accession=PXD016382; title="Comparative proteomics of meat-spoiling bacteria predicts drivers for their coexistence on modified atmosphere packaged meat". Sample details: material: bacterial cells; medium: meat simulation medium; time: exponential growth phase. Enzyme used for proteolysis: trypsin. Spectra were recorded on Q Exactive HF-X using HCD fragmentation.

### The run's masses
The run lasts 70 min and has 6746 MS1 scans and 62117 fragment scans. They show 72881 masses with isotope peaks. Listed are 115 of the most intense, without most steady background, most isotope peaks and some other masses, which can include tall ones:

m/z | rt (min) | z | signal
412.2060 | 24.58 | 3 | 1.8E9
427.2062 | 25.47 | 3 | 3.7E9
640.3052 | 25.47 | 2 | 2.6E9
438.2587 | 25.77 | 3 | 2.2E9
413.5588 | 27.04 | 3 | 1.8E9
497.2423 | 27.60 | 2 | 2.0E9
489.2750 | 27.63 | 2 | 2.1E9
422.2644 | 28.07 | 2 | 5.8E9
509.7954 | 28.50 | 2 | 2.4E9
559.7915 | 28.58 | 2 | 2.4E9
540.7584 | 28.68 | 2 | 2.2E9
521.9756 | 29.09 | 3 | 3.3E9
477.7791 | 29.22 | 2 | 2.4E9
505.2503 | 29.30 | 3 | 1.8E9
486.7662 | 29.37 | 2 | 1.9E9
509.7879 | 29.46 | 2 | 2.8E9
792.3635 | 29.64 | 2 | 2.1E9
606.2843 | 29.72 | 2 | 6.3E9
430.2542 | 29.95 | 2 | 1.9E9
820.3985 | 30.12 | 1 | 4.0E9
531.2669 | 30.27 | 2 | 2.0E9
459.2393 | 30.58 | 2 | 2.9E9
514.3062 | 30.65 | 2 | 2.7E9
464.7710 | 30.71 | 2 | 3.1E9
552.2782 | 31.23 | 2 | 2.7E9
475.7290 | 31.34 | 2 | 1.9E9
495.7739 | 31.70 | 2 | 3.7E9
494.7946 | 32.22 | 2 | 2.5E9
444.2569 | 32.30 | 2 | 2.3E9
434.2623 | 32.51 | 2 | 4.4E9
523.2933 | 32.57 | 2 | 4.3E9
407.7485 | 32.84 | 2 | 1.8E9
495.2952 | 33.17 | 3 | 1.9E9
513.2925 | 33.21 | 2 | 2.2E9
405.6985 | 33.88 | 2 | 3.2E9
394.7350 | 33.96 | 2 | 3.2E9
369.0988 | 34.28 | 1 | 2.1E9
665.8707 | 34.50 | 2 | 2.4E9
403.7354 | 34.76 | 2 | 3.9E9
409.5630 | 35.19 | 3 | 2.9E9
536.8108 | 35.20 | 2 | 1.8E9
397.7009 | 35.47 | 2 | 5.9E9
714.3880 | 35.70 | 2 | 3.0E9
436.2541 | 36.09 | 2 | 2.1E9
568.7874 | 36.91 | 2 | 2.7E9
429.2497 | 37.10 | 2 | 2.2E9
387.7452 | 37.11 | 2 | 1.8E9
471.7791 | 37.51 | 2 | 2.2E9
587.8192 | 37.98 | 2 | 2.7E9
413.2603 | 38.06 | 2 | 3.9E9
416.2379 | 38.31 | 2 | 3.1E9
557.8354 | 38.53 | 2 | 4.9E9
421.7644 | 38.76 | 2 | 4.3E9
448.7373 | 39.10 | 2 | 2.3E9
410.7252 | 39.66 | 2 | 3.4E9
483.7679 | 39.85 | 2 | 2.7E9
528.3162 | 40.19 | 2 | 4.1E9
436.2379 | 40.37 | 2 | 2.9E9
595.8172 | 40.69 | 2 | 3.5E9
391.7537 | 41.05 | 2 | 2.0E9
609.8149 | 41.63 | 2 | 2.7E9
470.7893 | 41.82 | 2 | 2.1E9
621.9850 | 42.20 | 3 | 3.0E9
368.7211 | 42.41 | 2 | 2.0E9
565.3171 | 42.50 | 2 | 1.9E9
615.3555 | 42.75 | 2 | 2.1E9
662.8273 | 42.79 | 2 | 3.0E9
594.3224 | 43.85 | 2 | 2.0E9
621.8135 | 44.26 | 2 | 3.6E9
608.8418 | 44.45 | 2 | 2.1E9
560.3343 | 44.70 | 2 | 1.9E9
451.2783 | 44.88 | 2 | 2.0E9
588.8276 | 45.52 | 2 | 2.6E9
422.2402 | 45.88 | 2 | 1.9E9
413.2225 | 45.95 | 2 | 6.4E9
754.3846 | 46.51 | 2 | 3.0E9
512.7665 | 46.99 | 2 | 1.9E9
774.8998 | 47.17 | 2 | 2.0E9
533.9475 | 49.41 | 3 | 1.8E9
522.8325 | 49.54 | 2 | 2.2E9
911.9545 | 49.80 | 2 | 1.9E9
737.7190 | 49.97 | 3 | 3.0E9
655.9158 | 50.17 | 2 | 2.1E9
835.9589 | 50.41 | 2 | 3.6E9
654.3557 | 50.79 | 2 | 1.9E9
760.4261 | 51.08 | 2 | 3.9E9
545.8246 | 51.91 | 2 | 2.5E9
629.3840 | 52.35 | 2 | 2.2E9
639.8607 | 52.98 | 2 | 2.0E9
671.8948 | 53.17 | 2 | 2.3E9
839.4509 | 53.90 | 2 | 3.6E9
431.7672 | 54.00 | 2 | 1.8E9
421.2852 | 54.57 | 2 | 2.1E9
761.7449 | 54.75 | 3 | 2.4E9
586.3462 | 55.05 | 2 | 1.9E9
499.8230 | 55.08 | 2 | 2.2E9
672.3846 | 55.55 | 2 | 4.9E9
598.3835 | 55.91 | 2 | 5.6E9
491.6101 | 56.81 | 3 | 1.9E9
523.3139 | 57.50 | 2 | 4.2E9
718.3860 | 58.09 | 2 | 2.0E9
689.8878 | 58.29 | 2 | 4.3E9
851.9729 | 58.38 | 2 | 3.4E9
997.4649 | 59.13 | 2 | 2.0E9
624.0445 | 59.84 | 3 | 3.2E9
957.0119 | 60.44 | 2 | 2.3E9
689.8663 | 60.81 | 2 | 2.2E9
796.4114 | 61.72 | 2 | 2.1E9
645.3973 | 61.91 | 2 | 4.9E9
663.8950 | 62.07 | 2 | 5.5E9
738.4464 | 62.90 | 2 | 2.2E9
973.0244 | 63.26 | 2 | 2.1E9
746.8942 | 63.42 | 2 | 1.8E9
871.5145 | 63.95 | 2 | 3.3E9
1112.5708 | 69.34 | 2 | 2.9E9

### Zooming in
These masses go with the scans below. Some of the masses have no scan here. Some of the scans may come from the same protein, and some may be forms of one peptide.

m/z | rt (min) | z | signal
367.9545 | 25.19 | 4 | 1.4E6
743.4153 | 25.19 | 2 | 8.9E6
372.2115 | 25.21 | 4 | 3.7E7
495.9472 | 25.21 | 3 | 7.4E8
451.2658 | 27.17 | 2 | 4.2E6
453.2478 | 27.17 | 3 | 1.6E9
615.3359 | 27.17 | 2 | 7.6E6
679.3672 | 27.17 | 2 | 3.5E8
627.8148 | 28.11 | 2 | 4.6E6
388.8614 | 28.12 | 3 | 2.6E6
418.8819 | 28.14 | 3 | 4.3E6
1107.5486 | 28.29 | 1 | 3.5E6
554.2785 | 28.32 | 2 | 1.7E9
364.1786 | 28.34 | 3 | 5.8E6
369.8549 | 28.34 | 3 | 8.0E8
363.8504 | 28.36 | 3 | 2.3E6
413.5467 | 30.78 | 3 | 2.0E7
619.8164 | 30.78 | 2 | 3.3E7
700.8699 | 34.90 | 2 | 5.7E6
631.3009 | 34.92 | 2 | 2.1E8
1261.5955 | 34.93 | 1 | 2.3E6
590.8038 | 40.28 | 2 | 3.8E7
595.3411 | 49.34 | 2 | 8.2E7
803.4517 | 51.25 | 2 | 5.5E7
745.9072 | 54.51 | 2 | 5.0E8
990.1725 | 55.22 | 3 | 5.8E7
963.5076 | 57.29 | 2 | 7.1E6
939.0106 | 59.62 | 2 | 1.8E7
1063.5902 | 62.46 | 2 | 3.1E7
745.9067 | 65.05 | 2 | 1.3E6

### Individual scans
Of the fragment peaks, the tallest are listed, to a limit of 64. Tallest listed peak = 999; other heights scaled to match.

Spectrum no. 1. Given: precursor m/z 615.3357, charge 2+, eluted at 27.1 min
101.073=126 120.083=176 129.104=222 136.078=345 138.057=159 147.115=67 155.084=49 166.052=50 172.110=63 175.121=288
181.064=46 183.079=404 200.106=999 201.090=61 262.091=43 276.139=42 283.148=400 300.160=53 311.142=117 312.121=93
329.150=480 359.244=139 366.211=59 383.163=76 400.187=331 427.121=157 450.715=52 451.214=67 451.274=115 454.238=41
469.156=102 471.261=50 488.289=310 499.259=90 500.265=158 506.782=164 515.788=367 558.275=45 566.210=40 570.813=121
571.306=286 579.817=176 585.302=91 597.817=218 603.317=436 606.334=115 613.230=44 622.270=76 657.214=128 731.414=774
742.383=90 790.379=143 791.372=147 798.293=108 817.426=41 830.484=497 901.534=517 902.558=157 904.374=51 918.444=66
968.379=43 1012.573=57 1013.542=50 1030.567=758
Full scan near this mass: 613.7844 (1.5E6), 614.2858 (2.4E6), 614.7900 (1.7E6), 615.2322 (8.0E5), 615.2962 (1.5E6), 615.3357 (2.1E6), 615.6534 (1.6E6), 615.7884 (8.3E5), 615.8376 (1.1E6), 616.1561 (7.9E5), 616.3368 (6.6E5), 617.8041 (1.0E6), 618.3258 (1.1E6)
Matched peaks: 175.121 = y1 | 359.244 = y3 | 488.289 = y4 | 603.317 = y5 | 731.414 = y6 | 366.211 = y6++ | 830.484 = y7 | 1030.567 = y9 | 515.788 = y9++ | 579.817 = y10++ | 200.106 = b2 | 329.150 = b3 | 400.187 = b4 | 499.259 = b5 | 742.383 = b7 | 471.261 = y4-NH3 | 585.302 = y5-H2O | 1013.542 = y9-NH3 | 506.782 = y9-H2O++ | 570.813 = y10-H2O++ | 571.306 = y10-NH3++ | 183.079 = b2-NH3 | 311.142 = b3-H2O | 312.121 = b3-NH3 | 383.163 = b4-NH3 | 172.110 = a2 | 606.334 = precursor-H2O++ | 201.090 = internal EA | 300.160 = internal EAV | 101.073 = immonium Q
Likeliest peptide: AQEAVKDEAIR (prob. 99%)

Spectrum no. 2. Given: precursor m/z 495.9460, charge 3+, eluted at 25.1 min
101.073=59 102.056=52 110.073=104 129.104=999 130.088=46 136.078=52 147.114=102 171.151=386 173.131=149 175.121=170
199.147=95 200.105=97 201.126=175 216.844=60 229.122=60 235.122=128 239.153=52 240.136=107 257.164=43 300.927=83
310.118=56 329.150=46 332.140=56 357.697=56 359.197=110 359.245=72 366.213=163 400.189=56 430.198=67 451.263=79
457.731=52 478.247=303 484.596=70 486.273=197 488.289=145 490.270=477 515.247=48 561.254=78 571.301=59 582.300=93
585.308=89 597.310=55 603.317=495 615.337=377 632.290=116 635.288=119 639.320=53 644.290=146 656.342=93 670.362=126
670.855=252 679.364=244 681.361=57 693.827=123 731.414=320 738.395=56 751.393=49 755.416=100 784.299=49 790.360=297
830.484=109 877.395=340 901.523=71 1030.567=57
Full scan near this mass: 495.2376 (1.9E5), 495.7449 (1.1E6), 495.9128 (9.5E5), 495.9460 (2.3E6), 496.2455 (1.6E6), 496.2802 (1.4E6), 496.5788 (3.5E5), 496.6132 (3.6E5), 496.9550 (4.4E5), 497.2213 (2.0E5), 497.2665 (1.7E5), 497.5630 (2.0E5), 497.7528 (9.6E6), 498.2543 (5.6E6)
Against scan 1, the neutral mass is about 256.16 Da heavier. Recurring here: that scan's y1, y3, y4, y5, y6, y6++, y7 and y9. Moved by the same mass: that scan's b3 to 585.308 (b5 here), b4 to 656.342 (b6 here), b5 to 755.416 (b7 here).
Matched peaks: 175.121 = y1 | 359.245 = y3 | 488.289 = y4 | 603.317 = y5 | 731.414 = y6 | 366.213 = y6++ | 830.484 = y7 | 901.523 = y8 | 451.263 = y8++ | 1030.567 = y9 | 615.337 = y11++ | 679.364 = y12++ | 257.164 = b2 | 585.308 = b5 | 656.342 = b6 | 755.416 = b7 | 357.697 = y6-NH3++ | 571.301 = y10-NH3++ | 670.362 = y12-H2O++ | 670.855 = y12-NH3++ | 239.153 = b2-H2O | 240.136 = b2-NH3 | 639.320 = b6-NH3 | 738.395 = b7-NH3 | 490.270 = precursor-NH3+++ | 200.105 = internal QA | 329.150 = internal AQE | 400.189 = internal AQEA | 101.073 = immonium Q | 102.056 = immonium E
Likeliest peptide: KQAQEAVKDEAIR (prob. 99%)

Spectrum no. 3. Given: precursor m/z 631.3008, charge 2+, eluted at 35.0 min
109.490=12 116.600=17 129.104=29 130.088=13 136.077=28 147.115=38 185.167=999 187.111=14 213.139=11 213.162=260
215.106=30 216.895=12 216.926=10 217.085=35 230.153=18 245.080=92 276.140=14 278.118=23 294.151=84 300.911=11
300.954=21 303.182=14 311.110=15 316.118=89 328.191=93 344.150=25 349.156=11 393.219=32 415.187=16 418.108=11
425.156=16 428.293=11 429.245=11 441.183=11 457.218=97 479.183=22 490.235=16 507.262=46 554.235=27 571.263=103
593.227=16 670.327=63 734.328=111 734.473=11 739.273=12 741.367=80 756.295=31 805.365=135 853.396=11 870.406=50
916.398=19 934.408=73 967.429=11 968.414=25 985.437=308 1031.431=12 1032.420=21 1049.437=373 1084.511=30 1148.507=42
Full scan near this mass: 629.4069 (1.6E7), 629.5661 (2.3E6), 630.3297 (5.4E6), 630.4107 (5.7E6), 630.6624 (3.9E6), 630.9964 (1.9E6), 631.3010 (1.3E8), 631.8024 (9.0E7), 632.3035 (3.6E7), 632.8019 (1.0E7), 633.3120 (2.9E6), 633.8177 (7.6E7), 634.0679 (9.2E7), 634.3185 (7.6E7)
Matched peaks: 147.115 = y1 | 294.151 = y2 | 457.218 = y3 | 571.263 = y4 | 734.328 = y5 | 805.365 = y6 | 934.408 = y7 | 1049.437 = y8 | 1148.507 = y9 | 213.162 = b2 | 328.191 = b3 | 129.104 = y1-H2O | 130.088 = y1-NH3 | 230.153 = y2-CH4SO | 276.140 = y2-H2O | 393.219 = y3-CH4SO | 507.262 = y4-CH4SO | 554.235 = y4-NH3 | 670.327 = y5-CH4SO | 741.367 = y6-CH4SO | 870.406 = y7-CH4SO | 916.398 = y7-H2O | 985.437 = y8-CH4SO | 1031.431 = y8-H2O | 1084.511 = y9-CH4SO | 185.167 = a2 | 187.111 = internal VD-CO | 215.106 = internal VD | 217.085 = internal DE-CO | 245.080 = internal DE | 278.118 = internal YN | 311.110 = internal YM[+15.9949] | 316.118 = internal DEA | 344.150 = internal VDE | 349.156 = internal AYN | 415.187 = internal VDEA | 425.156 = internal NYM[+15.9949] | 441.183 = internal YNY | 479.183 = internal DEAY | 136.077 = immonium Y
Likeliest peptide: LVDEAYNYM[+15.9949]K (prob. 99%)

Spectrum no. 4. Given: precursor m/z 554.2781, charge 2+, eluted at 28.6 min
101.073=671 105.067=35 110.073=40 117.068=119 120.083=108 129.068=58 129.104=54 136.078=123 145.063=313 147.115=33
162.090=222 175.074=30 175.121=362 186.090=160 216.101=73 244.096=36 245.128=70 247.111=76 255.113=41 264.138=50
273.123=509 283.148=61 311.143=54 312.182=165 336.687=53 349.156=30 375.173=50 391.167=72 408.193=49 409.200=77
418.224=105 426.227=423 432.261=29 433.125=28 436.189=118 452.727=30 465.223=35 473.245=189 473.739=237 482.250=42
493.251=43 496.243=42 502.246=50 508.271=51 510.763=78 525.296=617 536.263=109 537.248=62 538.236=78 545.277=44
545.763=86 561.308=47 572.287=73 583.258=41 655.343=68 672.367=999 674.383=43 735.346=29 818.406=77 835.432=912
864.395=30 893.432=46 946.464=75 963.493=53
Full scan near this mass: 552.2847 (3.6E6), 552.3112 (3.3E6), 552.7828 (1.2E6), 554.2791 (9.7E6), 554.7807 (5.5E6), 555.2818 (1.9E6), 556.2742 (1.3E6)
Matched peaks: 175.121 = y1 | 312.182 = y2 | 426.227 = y3 | 525.296 = y4 | 672.367 = y5 | 336.687 = y5++ | 835.432 = y6 | 418.224 = y6++ | 963.493 = y7 | 482.250 = y7++ | 510.763 = y8++ | 145.063 = b2 | 273.123 = b3 | 436.189 = b4 | 583.258 = b5 | 409.200 = y3-NH3 | 508.271 = y4-NH3 | 655.343 = y5-NH3 | 818.406 = y6-NH3 | 946.464 = y7-NH3 | 473.739 = y7-NH3++ | 502.246 = y8-NH3++ | 255.113 = b3-H2O | 117.068 = a2 | 245.128 = a3 | 408.193 = a4 | 545.277 = precursor-H2O++ | 545.763 = precursor-NH3++ | 186.090 = internal GQ | 283.148 = internal YF-CO | 311.143 = internal YF | 349.156 = internal GQY | 101.073 = immonium Q | 110.073 = immonium H | 120.083 = immonium F | 136.078 = immonium Y
Likeliest peptide: SGQYFVNHR (prob. 99%)

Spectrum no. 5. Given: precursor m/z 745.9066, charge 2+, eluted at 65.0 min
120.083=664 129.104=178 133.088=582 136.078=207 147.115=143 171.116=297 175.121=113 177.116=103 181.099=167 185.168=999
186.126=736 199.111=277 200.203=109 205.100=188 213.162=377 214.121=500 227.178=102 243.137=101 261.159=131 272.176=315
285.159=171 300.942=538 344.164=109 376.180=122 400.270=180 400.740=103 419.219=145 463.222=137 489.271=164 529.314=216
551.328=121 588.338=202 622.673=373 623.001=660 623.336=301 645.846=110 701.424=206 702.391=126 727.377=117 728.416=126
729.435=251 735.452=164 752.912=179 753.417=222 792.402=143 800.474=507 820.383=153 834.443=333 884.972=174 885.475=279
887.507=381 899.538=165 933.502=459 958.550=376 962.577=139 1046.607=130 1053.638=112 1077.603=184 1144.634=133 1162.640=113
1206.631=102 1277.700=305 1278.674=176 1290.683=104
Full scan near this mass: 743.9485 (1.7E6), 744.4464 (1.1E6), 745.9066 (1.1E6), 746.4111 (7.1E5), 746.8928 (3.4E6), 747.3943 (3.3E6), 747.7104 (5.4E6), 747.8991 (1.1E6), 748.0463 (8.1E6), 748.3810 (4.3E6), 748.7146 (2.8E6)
Matched peaks: 147.115 = y1 | 551.328 = y5 | 735.452 = y7 | 962.577 = y10 | 1077.603 = y11 | 1206.631 = y12 | 1277.700 = y13 | 214.121 = b2 | 285.159 = b3 | 129.104 = y1-H2O | 186.126 = a2 | 120.083 = immonium F
Likeliest peptide: NVAEDGGIALFVGTK (prob. 99%)
Apparently also in the isolation window: FGSGWAWLVLDGGK (2+, m/z 746.89): 205.100 = b2 | 261.159 = y3 | 489.271 = y5 | 588.338 = y6 | 701.424 = y7 | 887.507 = y8 | 958.550 = y9 | 1144.634 = y10

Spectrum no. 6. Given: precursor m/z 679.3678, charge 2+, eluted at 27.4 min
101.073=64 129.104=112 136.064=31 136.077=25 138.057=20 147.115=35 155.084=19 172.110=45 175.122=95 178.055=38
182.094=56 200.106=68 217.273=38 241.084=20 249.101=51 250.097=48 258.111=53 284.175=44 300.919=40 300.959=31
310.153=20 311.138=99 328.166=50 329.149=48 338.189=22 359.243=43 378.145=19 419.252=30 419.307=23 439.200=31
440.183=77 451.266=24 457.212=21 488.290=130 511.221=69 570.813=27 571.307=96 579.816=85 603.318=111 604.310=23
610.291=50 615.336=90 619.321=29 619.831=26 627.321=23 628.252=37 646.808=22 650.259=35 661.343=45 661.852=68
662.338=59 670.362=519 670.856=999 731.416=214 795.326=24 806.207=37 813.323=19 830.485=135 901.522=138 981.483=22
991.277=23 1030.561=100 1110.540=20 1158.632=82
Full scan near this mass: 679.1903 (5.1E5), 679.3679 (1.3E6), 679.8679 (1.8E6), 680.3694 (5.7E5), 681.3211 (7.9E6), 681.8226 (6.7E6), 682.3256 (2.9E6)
Relative to scan 1, this peptide measures about 128.06 Da heavier. The two peak together, so the shorter may have broken off the longer in the ion source. Shared peaks include that scan's y1, y3, y4, y5, y6, y7, y9 and y10++. Moved by the same mass: that scan's b2 to 328.166 (b3 here), b3 to 457.212 (b4 here), b5 to 627.321 (b6 here).
Matched peaks: 175.122 = y1 | 359.243 = y3 | 488.290 = y4 | 603.318 = y5 | 731.416 = y6 | 830.485 = y7 | 901.522 = y8 | 451.266 = y8++ | 1030.561 = y9 | 1158.632 = y10 | 579.816 = y10++ | 615.336 = y11++ | 200.106 = b2 | 328.166 = b3 | 457.212 = b4 | 627.321 = b6 | 570.813 = y10-H2O++ | 571.307 = y10-NH3++ | 182.094 = b2-H2O | 310.153 = b3-H2O | 311.138 = b3-NH3 | 439.200 = b4-H2O | 440.183 = b4-NH3 | 511.221 = b5-NH3 | 610.291 = b6-NH3 | 981.483 = b9-H2O | 101.073 = a1 | 172.110 = a2 | 670.362 = precursor-H2O++ | 670.856 = precursor-NH3++ | 258.111 = internal QE | 329.149 = internal AQE
Likeliest peptide: QAQEAVKDEAIR (prob. 99%)

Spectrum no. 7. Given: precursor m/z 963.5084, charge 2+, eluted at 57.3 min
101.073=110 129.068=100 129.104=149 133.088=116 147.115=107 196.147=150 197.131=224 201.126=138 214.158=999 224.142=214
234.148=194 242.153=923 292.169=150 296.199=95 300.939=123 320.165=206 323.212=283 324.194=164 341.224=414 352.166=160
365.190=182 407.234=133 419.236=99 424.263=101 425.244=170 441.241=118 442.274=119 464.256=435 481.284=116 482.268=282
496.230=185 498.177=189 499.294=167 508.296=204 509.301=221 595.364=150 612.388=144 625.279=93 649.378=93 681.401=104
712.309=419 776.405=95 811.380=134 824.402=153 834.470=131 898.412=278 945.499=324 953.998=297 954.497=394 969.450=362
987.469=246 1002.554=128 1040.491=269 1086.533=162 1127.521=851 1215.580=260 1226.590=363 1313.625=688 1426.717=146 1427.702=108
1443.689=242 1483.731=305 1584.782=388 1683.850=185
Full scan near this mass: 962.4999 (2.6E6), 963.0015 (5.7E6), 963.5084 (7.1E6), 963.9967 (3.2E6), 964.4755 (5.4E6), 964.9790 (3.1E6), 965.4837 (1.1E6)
Matched peaks: 147.115 = y1 | 234.148 = y2 | 365.190 = y3 | 496.230 = y4 | 625.279 = y5 | 712.309 = y6 | 811.380 = y7 | 898.412 = y8 | 969.450 = y9 | 1040.491 = y10 | 1127.521 = y11 | 1226.590 = y12 | 1313.625 = y13 | 1426.717 = y14 | 1483.731 = y15 | 1584.782 = y16 | 1683.850 = y17 | 242.153 = b2 | 341.224 = b3 | 442.274 = b4 | 499.294 = b5 | 129.104 = y1-H2O | 224.142 = b2-H2O | 323.212 = b3-H2O | 324.194 = b3-NH3 | 424.263 = b4-H2O | 425.244 = b4-NH3 | 481.284 = b5-H2O | 482.268 = b5-NH3 | 681.401 = b7-H2O | 101.073 = a1 | 214.158 = a2 | 953.998 = precursor-H2O++ | 954.497 = precursor-NH3++ | 201.126 = internal VT
Likeliest peptide: QIVTGLSVSAASVSEMMSK at M+1 (prob. 99%)

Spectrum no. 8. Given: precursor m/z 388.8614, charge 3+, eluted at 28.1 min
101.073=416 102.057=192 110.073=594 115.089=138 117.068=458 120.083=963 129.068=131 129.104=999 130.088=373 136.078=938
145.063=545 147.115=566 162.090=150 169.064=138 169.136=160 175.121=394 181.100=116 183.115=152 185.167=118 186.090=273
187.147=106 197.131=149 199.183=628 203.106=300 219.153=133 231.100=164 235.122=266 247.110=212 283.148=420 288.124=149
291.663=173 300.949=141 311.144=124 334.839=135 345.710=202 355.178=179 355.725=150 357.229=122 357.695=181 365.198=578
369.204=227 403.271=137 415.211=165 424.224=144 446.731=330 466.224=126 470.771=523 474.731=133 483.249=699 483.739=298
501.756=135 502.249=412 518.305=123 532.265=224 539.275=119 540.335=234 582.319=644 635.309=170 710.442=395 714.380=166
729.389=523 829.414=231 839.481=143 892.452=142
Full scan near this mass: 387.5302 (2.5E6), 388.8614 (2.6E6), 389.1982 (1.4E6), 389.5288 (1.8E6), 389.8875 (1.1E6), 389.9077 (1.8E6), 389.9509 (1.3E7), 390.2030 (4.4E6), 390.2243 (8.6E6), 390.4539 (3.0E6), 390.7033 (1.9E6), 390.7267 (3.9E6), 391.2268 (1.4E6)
Compared with scan 4, the neutral mass is about 57.02 Da heavier. Recurring here: scan 4's b2 and y1. Moved by the same mass, divided by the ion's charge: scan 4's y2 to 369.204, y3 to 483.249, y4 to 582.319, y5 to 729.389, y5++ to 365.198.
Matched peaks: 175.121 = y1 | 369.204 = y2 | 483.249 = y3 | 582.319 = y4 | 291.663 = y4++ | 729.389 = y5 | 365.198 = y5++ | 892.452 = y6 | 446.731 = y6++ | 539.275 = y8++ | 145.063 = b2 | 466.224 = y3-NH3 | 283.148 = y4-NH3++ | 502.249 = y7-NH3++ | 117.068 = a2 | 186.090 = internal GQ | 311.144 = internal YF | 101.073 = immonium Q | 110.073 = immonium H | 120.083 = immonium F | 136.078 = immonium Y
Likeliest peptide: SGQYFVNH[+57.0215]R (prob. 90%)

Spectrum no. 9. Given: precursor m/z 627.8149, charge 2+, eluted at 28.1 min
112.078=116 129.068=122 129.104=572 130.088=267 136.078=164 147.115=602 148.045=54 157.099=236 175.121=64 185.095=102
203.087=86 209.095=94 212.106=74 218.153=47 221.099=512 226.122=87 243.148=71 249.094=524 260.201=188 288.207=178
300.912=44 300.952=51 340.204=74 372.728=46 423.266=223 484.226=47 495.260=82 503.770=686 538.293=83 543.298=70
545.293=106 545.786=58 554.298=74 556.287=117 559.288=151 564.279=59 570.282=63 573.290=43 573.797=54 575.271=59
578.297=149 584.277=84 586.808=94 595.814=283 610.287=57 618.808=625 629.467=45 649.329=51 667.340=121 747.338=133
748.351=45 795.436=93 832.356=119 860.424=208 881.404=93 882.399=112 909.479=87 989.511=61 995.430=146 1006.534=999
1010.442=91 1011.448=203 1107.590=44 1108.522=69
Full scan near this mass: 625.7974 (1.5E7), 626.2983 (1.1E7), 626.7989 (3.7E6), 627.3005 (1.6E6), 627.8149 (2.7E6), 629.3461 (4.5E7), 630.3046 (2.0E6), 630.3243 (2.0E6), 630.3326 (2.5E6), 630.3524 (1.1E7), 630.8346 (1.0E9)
Matched peaks: 147.115 = y1 | 260.201 = y2 | 423.266 = y3 | 538.293 = y4 | 667.340 = y5 | 795.436 = y6 | 909.479 = y7 | 1006.534 = y8 | 503.770 = y8++ | 1107.590 = y9 | 554.298 = y9++ | 249.094 = b2 | 832.356 = b7 | 995.430 = b8 | 1108.522 = b9 | 129.104 = y1-H2O | 130.088 = y1-NH3 | 649.329 = y5-H2O | 989.511 = y8-NH3 | 495.260 = y8-NH3++ | 545.293 = y9-H2O++ | 545.786 = y9-NH3++ | 185.095 = b2-CH4SO | 570.282 = b5-H2O | 221.099 = a2 | 595.814 = precursor-CH4SO++ | 618.808 = precursor-H2O++ | 212.106 = internal PN | 243.148 = internal NK | 340.204 = internal PNK | 584.277 = internal PNKED | 747.338 = internal PNKEDY | 136.078 = immonium Y
Likeliest peptide: M[+15.9949]TPNKEDYLK (prob. 99%)

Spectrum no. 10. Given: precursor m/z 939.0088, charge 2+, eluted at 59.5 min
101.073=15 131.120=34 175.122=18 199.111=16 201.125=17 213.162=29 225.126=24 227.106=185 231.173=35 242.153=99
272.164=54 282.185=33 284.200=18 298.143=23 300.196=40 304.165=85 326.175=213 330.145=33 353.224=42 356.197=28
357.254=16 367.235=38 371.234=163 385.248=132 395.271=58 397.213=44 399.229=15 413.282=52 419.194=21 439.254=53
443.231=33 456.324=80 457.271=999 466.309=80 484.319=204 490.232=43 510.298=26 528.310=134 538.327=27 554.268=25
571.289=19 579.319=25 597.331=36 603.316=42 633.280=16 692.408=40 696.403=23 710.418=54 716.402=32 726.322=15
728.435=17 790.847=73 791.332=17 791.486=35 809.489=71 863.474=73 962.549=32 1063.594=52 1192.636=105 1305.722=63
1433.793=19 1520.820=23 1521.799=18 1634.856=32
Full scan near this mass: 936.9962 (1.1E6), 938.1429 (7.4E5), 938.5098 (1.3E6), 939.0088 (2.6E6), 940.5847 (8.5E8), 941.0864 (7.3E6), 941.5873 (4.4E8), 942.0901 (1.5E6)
Matched peaks: no assignments
Likeliest peptide: unassigned

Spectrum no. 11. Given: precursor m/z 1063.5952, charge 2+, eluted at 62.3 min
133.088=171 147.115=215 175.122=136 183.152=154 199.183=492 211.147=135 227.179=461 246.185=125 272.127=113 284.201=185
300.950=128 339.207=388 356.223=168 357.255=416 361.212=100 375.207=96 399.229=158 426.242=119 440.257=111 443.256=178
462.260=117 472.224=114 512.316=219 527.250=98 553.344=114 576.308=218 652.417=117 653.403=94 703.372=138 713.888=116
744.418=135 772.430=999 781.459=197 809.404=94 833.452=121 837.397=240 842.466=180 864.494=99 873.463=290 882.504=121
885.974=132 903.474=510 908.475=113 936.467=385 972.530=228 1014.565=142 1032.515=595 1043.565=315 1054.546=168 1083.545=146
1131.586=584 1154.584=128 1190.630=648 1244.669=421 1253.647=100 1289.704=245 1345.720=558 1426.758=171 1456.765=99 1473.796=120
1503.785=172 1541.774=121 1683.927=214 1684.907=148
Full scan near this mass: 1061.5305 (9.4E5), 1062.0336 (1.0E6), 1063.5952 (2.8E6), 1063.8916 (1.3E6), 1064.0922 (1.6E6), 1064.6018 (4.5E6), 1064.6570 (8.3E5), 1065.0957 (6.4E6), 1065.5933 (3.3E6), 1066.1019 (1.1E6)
Matched peaks: 147.115 = y1 | 246.185 = y2 | 361.212 = y3 | 462.260 = y4 | 576.308 = y5 | 772.430 = y7 | 903.474 = y8 | 1032.515 = y9 | 1131.586 = y10 | 1244.669 = y11 | 1345.720 = y12 | 1683.927 = y15 | 842.466 = y15++ | 885.974 = y16++ | 227.179 = b2 | 356.223 = b3 | 443.256 = b4 | 781.459 = b7 | 882.504 = b8 | 1456.765 = y13-NH3 | 833.452 = y15-H2O++ | 864.494 = b8-H2O | 199.183 = a2 | 183.152 = internal PL-CO | 211.147 = internal PL | 339.207 = internal PLQ | 426.242 = internal SPLQ | 440.257 = internal PLQT | 527.250 = internal PVNTD | 553.344 = internal PLQTL
Likeliest peptide: IIESPLQTLVEMPVNTDVK (prob. 90%)
Apparently also in the isolation window: IGWDLDHVFAVENALAAER (2+, m/z 1063.55): 175.122 = y1 | 472.224 = b4 | 837.397 = b7 | 936.467 = b8 | 972.530 = y9 | 1043.565 = y10 | 1083.545 = b9 | 1154.584 = b10 | 1190.630 = y11 | 1253.647 = b11 | 1289.704 = y12 | 1426.758 = y13

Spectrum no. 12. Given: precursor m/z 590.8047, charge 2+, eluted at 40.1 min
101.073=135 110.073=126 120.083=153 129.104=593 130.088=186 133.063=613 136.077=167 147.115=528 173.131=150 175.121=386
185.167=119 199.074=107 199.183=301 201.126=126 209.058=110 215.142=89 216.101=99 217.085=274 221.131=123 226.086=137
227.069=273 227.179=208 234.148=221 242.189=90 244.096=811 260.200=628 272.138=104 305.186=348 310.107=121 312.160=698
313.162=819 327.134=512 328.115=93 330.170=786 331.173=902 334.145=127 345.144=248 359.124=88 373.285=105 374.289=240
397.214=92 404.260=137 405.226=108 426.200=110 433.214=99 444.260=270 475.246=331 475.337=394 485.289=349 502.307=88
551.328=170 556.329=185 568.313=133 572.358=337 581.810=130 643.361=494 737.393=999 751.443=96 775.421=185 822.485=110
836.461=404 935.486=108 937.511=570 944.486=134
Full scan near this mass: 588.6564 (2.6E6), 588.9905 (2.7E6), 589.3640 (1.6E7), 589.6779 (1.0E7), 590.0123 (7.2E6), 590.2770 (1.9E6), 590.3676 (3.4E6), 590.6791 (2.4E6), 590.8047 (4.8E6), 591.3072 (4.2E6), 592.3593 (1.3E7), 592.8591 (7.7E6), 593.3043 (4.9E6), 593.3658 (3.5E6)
Matched peaks: 147.115 = y1 | 397.214 = y3 | 751.443 = y6 | 822.485 = y7 | 937.511 = y8 | 244.096 = b2 | 359.124 = b3 | 129.104 = y1-H2O | 130.088 = y1-NH3 | 226.086 = b2-H2O | 227.069 = b2-NH3 | 216.101 = a2 | 101.073 = immonium Q | 136.077 = immonium Y
Likeliest peptide: DQDAIQISYK (prob. 70%)

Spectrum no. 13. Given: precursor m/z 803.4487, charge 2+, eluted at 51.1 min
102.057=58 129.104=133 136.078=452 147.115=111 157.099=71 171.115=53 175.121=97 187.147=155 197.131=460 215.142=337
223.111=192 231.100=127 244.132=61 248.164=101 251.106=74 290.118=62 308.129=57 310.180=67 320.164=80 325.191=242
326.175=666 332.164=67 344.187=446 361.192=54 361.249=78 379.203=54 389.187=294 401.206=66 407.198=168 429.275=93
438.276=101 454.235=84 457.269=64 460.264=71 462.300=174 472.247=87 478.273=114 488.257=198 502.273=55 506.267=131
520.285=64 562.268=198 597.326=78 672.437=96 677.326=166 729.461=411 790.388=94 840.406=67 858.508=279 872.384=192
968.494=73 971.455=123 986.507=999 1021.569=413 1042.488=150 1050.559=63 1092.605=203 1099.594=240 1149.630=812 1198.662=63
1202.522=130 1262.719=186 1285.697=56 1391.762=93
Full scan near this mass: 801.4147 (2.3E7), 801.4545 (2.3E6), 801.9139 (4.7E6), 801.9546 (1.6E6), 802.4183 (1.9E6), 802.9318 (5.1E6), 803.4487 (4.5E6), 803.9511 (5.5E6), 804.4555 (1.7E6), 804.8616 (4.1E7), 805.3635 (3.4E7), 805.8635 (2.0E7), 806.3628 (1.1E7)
Matched peaks: 147.115 = y1 | 248.164 = y2 | 361.249 = y3 | 462.300 = y4 | 672.437 = y6 | 729.461 = y7 | 858.508 = y8 | 1021.569 = y9 | 1092.605 = y10 | 1149.630 = y11 | 1262.719 = y12 | 1391.762 = y13 | 215.142 = b2 | 344.187 = b3 | 457.269 = b4 | 129.104 = y1-H2O | 197.131 = b2-H2O | 326.175 = b3-H2O | 187.147 = a2 | 429.275 = a4 | 171.115 = internal IG | 231.100 = internal TE | 401.206 = internal TEIG | 102.057 = immonium E | 136.078 = immonium Y
Likeliest peptide: ITEIGAYEGPITLTK (prob. 99%)
Apparently also in the isolation window: VGYSVIPVLDHDYK (2+, m/z 802.93): 157.099 = b2 | 310.180 = y2 | 320.164 = b3 | 407.198 = b4 | 506.267 = b5 | 562.268 = y4 | 790.388 = y6 | 986.507 = y8 | 1099.594 = y9 | 1198.662 = y10 | 1285.697 = y11

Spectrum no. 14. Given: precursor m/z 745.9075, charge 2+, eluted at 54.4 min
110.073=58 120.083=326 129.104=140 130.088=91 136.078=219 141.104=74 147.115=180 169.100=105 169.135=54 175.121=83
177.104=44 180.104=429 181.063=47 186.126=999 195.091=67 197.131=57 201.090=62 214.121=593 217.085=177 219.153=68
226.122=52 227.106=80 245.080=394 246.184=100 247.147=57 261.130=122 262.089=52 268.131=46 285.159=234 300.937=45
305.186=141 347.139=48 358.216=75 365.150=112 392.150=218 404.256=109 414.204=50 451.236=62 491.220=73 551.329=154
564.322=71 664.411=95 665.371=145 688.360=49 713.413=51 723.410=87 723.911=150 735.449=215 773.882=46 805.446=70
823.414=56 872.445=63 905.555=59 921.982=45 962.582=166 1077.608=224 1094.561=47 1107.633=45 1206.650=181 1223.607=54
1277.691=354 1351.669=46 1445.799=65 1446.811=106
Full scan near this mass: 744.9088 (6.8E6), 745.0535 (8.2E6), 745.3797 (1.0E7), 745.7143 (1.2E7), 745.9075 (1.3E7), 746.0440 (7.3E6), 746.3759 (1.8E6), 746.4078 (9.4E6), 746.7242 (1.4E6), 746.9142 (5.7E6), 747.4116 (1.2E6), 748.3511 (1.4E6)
Same precursor as scan 5, but 11 min earlier. Shared peaks include that scan's b3, y1, y5, y7, y10, y11, y12 and y13.
Matched peaks: 147.115 = y1 | 305.186 = y3 | 404.256 = y4 | 551.329 = y5 | 664.411 = y6 | 735.449 = y7 | 905.555 = y9 | 962.582 = y10 | 1077.608 = y11 | 1206.650 = y12 | 1277.691 = y13 | 214.121 = b2 | 285.159 = b3 | 414.204 = b4 | 129.104 = y1-H2O | 130.088 = y1-NH3 | 268.131 = b3-NH3 | 186.126 = a2 | 201.090 = internal AE | 219.153 = internal FV-CO | 247.147 = internal FV | 120.083 = immonium F
Likeliest peptide: NVAEDGGIALFVGTK (prob. 99%)
Apparently also in the isolation window: DEFVVVGHQESDNLTLFER (3+, m/z 745.37): 175.121 = y1 | 245.080 = b2 | 392.150 = b3 | 451.236 = y3 | 491.220 = b4 | 564.322 = y4 | 665.371 = y5 | 1094.561 = y9 | 1223.607 = y10 | 1351.669 = y11

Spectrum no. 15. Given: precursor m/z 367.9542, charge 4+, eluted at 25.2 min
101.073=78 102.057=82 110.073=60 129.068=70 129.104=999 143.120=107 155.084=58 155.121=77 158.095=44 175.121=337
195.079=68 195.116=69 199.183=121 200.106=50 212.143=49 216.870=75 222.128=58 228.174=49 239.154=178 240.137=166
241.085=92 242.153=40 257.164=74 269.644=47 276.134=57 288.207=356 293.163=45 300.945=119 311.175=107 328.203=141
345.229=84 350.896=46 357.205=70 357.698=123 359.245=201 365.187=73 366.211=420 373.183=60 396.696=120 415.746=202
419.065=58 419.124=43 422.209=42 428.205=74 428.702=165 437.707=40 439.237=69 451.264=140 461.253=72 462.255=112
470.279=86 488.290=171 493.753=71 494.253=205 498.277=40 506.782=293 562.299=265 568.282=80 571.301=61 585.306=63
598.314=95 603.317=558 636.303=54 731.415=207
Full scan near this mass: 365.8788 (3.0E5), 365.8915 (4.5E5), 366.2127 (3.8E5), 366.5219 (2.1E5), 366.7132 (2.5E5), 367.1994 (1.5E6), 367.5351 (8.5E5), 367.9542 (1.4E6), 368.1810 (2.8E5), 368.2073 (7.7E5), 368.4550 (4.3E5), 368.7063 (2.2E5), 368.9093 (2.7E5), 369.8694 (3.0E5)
Relative to scan 2, this peptide measures about 17.03 Da lighter. Shared peaks include that scan's b2, y1, y3, y4, y5, y6, y6++ and y8++. Shifted by that mass: that scan's b5 to 568.282.
Matched peaks: 175.121 = y1 | 288.207 = y2 | 359.245 = y3 | 488.290 = y4 | 603.317 = y5 | 731.415 = y6 | 366.211 = y6++ | 415.746 = y7++ | 451.264 = y8++ | 571.301 = y10++ | 257.164 = b2 | 328.203 = b3 | 439.237 = b4 | 568.282 = b5 | 158.095 = y1-NH3 | 470.279 = y4-H2O | 585.306 = y5-H2O | 357.205 = y6-H2O++ | 357.698 = y6-NH3++ | 506.782 = y9-H2O++ | 562.299 = y10-H2O++ | 598.314 = y11-NH3++ | 239.154 = b2-H2O | 240.137 = b2-NH3 | 311.175 = b3-NH3 | 422.209 = b4-NH3 | 200.106 = internal QA | 228.174 = internal VK | 241.085 = internal Q[-17.0265]E | 101.073 = immonium Q | 102.057 = immonium E
Likeliest peptide: KQAQ[-17.0265]EAVKDEAIR (prob. 75%)

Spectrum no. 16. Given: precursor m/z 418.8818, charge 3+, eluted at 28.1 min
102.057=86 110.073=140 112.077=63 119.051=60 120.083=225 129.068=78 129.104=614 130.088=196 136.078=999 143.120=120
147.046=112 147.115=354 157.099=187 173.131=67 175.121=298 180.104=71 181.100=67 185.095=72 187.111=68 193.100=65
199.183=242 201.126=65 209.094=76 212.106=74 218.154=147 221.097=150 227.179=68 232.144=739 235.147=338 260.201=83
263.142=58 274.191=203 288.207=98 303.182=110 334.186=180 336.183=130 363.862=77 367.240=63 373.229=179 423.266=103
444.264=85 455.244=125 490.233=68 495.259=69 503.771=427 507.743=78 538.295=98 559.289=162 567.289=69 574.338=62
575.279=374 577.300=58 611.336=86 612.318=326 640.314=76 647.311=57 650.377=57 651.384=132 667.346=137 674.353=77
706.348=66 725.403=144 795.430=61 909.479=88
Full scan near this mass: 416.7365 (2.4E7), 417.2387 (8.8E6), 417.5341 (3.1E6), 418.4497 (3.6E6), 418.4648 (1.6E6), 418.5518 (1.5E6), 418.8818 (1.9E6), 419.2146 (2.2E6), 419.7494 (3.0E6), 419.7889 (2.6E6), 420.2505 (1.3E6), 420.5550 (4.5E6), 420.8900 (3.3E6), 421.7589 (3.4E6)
Same neutral mass as scan 9, in a different charge state and at about the same time. The peaks in common include that scan's y1, y2, y3, y4, y6, y7 and y8++.
Matched peaks: 147.115 = y1 | 260.201 = y2 | 423.266 = y3 | 538.295 = y4 | 795.430 = y6 | 909.479 = y7 | 455.244 = y7++ | 503.771 = y8++ | 336.183 = y8+++ | 129.104 = y1-H2O | 130.088 = y1-NH3 | 495.259 = y8-NH3++ | 185.095 = b2-CH4SO | 221.097 = a2 | 102.057 = immonium E | 136.078 = immonium Y
Likeliest peptide: M[+15.9949]TPNKEDYLK (prob. 90%)

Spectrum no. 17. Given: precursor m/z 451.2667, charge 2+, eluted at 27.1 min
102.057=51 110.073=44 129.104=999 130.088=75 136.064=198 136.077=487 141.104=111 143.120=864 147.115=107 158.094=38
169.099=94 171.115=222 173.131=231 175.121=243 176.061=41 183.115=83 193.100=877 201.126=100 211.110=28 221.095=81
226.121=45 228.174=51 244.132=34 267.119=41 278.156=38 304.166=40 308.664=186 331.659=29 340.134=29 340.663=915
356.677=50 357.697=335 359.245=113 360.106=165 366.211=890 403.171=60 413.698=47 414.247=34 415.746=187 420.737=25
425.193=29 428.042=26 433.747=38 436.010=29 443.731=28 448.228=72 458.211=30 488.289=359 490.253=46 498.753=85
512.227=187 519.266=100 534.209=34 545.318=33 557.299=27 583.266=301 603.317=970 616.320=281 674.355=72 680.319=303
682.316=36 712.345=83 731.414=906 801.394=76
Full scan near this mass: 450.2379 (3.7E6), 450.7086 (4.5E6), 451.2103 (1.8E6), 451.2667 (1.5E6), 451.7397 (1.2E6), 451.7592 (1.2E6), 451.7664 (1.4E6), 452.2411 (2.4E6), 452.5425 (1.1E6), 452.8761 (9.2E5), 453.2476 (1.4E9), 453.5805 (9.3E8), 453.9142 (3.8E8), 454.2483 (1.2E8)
Compared with scan 1, the neutral mass is about 328.14 Da lighter. The two peak together, so the shorter may have broken off the longer in the ion source. Shared peaks include that scan's y1, y3, y4, y5, y6 and y6++. Shifted by that mass, divided by the ion's charge: that scan's b5 to 171.115 (b2 here), y10++ to 415.746 (y7++ here).
Matched peaks: 175.121 = y1 | 359.245 = y3 | 488.289 = y4 | 603.317 = y5 | 731.414 = y6 | 366.211 = y6++ | 415.746 = y7++ | 171.115 = b2 | 158.094 = y1-NH3 | 357.697 = y6-NH3++ | 143.120 = a2 | 228.174 = internal VK | 244.132 = internal KD | 102.057 = immonium E
Likeliest peptide: AVKDEAIR (prob. 99%)

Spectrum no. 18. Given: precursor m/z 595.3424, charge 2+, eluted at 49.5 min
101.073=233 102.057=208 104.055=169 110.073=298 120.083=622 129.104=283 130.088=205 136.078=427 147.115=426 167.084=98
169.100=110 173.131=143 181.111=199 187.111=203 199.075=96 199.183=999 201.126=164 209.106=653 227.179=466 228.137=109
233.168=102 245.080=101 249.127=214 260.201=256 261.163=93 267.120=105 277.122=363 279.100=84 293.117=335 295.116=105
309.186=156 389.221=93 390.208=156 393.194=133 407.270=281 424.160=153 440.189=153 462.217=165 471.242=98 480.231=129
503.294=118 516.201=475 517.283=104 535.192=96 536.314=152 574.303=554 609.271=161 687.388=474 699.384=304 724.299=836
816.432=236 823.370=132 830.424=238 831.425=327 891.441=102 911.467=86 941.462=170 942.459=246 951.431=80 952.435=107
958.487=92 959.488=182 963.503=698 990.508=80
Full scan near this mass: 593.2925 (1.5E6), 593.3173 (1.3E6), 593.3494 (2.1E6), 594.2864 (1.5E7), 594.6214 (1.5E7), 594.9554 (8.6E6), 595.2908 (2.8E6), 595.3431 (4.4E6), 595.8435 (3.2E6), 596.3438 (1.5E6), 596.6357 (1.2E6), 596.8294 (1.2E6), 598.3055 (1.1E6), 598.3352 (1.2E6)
Matched peaks: 147.115 = y1 | 389.221 = y3 | 517.283 = y5 | 574.303 = y6 | 687.388 = y7 | 816.432 = y8 | 963.503 = y9 | 227.179 = b2 | 503.294 = b4 | 129.104 = y1-H2O | 130.088 = y1-NH3 | 199.183 = a2 | 228.137 = internal LGG | 390.208 = internal IFE | 101.073 = immonium Q | 102.057 = immonium E | 120.083 = immonium F
Likeliest peptide: IIFELGGANQK (prob. 99%)
Apparently also in the isolation window: HAPSSEDVQMYEFLK (3+, m/z 594.29): 209.106 = b2 | 260.201 = y2 | 393.194 = b4 | 407.270 = y3 | 536.314 = y4 | 609.271 = b6 | 699.384 = y5 | 724.299 = b7 | 823.370 = b8 | 830.424 = y6 | 951.431 = b9 | 958.487 = y7

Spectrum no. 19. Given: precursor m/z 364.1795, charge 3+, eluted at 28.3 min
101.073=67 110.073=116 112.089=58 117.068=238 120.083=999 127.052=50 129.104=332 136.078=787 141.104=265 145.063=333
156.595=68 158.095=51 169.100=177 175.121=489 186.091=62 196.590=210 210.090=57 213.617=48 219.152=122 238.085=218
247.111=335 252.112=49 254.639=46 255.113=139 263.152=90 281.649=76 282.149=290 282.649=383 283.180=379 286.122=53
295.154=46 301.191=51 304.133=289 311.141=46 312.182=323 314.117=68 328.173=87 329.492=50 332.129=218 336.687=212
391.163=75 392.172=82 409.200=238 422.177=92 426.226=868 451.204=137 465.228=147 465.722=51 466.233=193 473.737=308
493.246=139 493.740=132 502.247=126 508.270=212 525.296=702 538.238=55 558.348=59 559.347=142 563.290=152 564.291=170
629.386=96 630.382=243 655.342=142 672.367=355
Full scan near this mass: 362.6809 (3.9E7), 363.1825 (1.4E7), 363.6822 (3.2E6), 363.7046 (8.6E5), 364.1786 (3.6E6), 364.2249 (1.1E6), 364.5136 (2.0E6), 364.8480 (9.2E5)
Matched peaks: no assignments
Likeliest peptide: unassigned

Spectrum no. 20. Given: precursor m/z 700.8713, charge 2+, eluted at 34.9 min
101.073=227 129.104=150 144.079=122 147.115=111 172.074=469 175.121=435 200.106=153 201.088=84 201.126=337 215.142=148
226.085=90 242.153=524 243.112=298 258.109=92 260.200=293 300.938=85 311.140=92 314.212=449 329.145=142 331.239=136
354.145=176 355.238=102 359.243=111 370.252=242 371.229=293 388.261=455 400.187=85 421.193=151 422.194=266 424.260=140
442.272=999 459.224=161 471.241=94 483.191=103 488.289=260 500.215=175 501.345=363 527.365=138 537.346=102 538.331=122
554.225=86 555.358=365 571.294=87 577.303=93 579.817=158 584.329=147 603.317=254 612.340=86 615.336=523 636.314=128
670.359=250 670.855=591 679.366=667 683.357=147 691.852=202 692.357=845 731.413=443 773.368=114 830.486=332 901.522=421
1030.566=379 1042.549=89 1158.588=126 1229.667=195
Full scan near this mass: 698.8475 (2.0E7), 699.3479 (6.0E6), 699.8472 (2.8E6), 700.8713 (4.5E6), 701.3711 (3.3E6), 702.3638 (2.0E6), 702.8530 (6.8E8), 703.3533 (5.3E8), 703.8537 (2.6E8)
Compared with scan 6, this peptide measures about 43.01 Da heavier. Shared peaks include that scan's y4, y5, y6, y7, y8, y9, y10++ and y11++. Moved by the same mass: that scan's b2 to 243.112, b4 to 500.215.
Matched peaks: 175.121 = y1 | 359.243 = y3 | 488.289 = y4 | 603.317 = y5 | 731.413 = y6 | 830.486 = y7 | 901.522 = y8 | 1030.566 = y9 | 579.817 = y10++ | 1229.667 = y11 | 615.336 = y11++ | 172.074 = b1 | 243.112 = b2 | 500.215 = b4 | 226.085 = b2-NH3 | 354.145 = b3-NH3 | 483.191 = b4-NH3 | 554.225 = b5-NH3 | 144.079 = a1 | 692.357 = precursor-NH3++ | 200.106 = internal AQ | 201.088 = internal EA | 400.187 = internal AQEA | 101.073 = immonium Q
Likeliest peptide: [+43.0058]-QAQEAVKDEAIR (prob. 80%)

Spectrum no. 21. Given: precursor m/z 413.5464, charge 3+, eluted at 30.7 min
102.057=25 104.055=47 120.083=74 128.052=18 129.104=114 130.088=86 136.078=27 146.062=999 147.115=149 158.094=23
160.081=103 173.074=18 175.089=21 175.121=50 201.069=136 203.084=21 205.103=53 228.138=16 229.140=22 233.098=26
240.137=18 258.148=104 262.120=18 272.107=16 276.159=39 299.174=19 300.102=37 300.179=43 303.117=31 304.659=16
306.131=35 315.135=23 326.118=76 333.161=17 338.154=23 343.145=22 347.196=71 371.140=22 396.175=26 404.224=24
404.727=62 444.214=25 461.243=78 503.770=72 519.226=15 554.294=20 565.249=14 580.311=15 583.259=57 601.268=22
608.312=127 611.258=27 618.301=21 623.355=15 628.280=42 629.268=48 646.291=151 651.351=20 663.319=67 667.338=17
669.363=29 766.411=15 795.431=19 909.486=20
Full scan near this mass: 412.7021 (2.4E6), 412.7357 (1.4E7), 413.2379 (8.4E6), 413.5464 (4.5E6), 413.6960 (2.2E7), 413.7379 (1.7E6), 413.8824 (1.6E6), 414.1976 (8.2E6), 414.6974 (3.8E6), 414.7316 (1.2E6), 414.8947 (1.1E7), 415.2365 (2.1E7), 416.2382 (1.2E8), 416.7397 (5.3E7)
Against scan 9, the neutral mass is about 16.00 Da lighter. The peaks in common include that scan's y1, y5, y6, y7, y8++ and y9++. Shifted by that mass: scan 9's b2 to 233.098.
Matched peaks: 147.115 = y1 | 667.338 = y5 | 795.431 = y6 | 909.486 = y7 | 503.770 = y8++ | 554.294 = y9++ | 233.098 = b2 | 129.104 = y1-H2O | 130.088 = y1-NH3 | 205.103 = a2 | 102.057 = immonium E | 104.055 = immonium M | 136.078 = immonium Y
Likeliest peptide: MTPNKEDYLK (prob. 90%)

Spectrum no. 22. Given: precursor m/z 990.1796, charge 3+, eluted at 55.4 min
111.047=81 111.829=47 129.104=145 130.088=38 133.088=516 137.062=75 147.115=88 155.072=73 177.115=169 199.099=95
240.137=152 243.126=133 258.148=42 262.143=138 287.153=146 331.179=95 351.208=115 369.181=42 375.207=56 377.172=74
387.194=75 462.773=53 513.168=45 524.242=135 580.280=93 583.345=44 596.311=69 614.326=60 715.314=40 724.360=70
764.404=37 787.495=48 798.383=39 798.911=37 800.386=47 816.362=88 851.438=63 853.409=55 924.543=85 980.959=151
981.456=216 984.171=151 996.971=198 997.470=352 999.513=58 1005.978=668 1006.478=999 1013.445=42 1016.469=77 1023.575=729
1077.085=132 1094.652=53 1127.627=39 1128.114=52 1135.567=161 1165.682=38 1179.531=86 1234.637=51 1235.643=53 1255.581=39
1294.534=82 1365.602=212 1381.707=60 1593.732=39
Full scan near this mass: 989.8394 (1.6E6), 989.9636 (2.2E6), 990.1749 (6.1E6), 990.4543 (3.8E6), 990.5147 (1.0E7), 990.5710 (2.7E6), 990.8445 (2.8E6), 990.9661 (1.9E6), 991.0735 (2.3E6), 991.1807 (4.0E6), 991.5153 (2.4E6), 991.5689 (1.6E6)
Matched peaks: 924.543 = y8 | 462.773 = y8++ | 1094.652 = y10 | 1165.682 = y11 | 583.345 = y11++ | 1077.085 = y20++ | 715.314 = b6 | 816.362 = b7 | 984.171 = precursor-H2O+++
Likeliest peptide: EGYIDHTPYQGAQLTEAGLHEASILVR (prob. 60%)
Apparently also in the isolation window: EKENIADYYESIFDDK (2+, m/z 989.96): 147.115 = y1 | 258.148 = b2 | 262.143 = y2 | 377.172 = y3 | 387.194 = b3 | 524.242 = y4 | 614.326 = b5 | 724.360 = y6 | 800.386 = b7 | 853.409 = y7 | 1016.469 = y8 | 1179.531 = y9 | 1365.602 = y11

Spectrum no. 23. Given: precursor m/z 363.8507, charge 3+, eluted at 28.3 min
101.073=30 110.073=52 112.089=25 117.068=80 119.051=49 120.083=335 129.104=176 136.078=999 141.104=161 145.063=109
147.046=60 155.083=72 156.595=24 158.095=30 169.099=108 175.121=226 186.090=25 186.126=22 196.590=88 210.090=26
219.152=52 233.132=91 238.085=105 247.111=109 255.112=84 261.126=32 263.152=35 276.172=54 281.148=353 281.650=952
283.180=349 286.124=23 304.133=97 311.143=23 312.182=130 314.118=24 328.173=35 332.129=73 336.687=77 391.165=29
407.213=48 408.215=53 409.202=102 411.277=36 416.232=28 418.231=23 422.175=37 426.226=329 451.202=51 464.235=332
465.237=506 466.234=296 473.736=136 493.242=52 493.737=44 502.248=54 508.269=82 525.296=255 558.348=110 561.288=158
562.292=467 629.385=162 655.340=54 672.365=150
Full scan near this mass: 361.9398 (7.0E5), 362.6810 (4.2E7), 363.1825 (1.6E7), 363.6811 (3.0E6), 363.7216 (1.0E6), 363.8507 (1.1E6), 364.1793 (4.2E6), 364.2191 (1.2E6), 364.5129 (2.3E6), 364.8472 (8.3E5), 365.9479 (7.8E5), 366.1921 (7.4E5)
Compared with scan 4, this peptide measures about 18.01 Da lighter. Shared peaks include that scan's y1, y2, y3, y4, y5 and y5++. Shifted by that mass: that scan's b3 to 255.112.
Matched peaks: 175.121 = y1 | 312.182 = y2 | 156.595 = y2++ | 426.226 = y3 | 525.296 = y4 | 263.152 = y4++ | 672.365 = y5 | 336.687 = y5++ | 255.112 = b3 | 158.095 = y1-NH3 | 408.215 = y3-H2O | 409.202 = y3-NH3 | 508.269 = y4-NH3 | 655.340 = y5-NH3 | 328.173 = y5-NH3++ | 473.736 = y7-NH3++ | 502.248 = y8-NH3++ | 238.085 = b3-NH3 | 101.073 = immonium Q | 110.073 = immonium H | 112.089 = immonium R-NH3 | 120.083 = immonium F | 136.078 = immonium Y
Likeliest peptide: S[-18.0106]GQYFVNHR (prob. 80%)

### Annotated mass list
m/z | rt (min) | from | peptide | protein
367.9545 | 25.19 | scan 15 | KQAQ[-17.0265]EAVKDEAIR (uncertain) | rpsB, if the peptide is right
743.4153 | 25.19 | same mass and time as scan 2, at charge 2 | KQAQEAVKDEAIR | rpsB
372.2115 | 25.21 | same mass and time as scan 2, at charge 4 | KQAQEAVKDEAIR | rpsB
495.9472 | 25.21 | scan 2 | KQAQEAVKDEAIR | rpsB
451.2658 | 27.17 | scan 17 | AVKDEAIR | rpsB
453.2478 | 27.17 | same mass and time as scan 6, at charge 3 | QAQEAVKDEAIR | rpsB
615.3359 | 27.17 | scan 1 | AQEAVKDEAIR | rpsB
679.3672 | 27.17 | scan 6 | QAQEAVKDEAIR | rpsB
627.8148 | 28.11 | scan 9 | M[+15.9949]TPNKEDYLK | Manganese transport regulator (A0A2R8A1G0)
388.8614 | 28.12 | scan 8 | SGQYFVNH[+57.0215]R | rpsB
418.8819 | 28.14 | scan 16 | M[+15.9949]TPNKEDYLK | Manganese transport regulator (A0A2R8A1G0)
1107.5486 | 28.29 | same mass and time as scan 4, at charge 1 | SGQYFVNHR | rpsB
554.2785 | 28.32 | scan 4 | SGQYFVNHR | rpsB
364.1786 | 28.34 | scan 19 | unknown | -
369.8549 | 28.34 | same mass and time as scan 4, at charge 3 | SGQYFVNHR | rpsB
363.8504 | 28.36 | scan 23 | S[-18.0106]GQYFVNHR (uncertain) | rpsB, if the peptide is right
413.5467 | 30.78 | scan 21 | MTPNKEDYLK | Manganese transport regulator (A0A2R8A1G0)
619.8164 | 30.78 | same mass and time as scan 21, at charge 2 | MTPNKEDYLK | Manganese transport regulator (A0A2R8A1G0)
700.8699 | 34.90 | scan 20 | [+43.0058]-QAQEAVKDEAIR (uncertain) | rpsB, if the peptide is right
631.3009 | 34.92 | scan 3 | LVDEAYNYM[+15.9949]K | rpsB
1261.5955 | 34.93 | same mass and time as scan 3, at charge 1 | LVDEAYNYM[+15.9949]K | rpsB
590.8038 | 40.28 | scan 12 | DQDAIQISYK (uncertain) | -
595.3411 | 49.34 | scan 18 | IIFELGGANQK | Manganese transport regulator (A0A2R8A1G0)
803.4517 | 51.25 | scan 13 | ITEIGAYEGPITLTK | Manganese transport regulator (A0A2R8A1G0)
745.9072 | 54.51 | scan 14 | NVAEDGGIALFVGTK | rpsB
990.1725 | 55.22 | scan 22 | EGYIDHTPYQGAQLTEAGLHEASILVR (uncertain) | Manganese transport regulator (A0A2R8A1G0), if the peptide is right
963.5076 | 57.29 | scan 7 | QIVTGLSVSAASVSEMMSK at M+1 | Manganese transport regulator (A0A2R8A1G0)
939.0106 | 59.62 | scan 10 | unknown | -
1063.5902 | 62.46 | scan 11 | IIESPLQTLVEMPVNTDVK | Manganese transport regulator (A0A2R8A1G0)
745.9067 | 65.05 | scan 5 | NVAEDGGIALFVGTK | rpsB

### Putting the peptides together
- Scans 1, 2, 3, 4, 5, 6, 8, 14 and 17: 7 peptides of Small ribosomal subunit protein uS2 (rpsB, A0A2R7ZZQ9). These scans cover residues 49-95 of its 263 residues. Scans 15, 20 and 23 may belong here too.
- Scans 7, 9, 11, 13, 16, 18 and 21: 5 peptides of Manganese transport regulator (CKN69_12375, A0A2R8A1G0). These scans cover residues 1-21, 26-44, 136-154 and 181-195 of its 215 residues. Scan 22 may belong here too.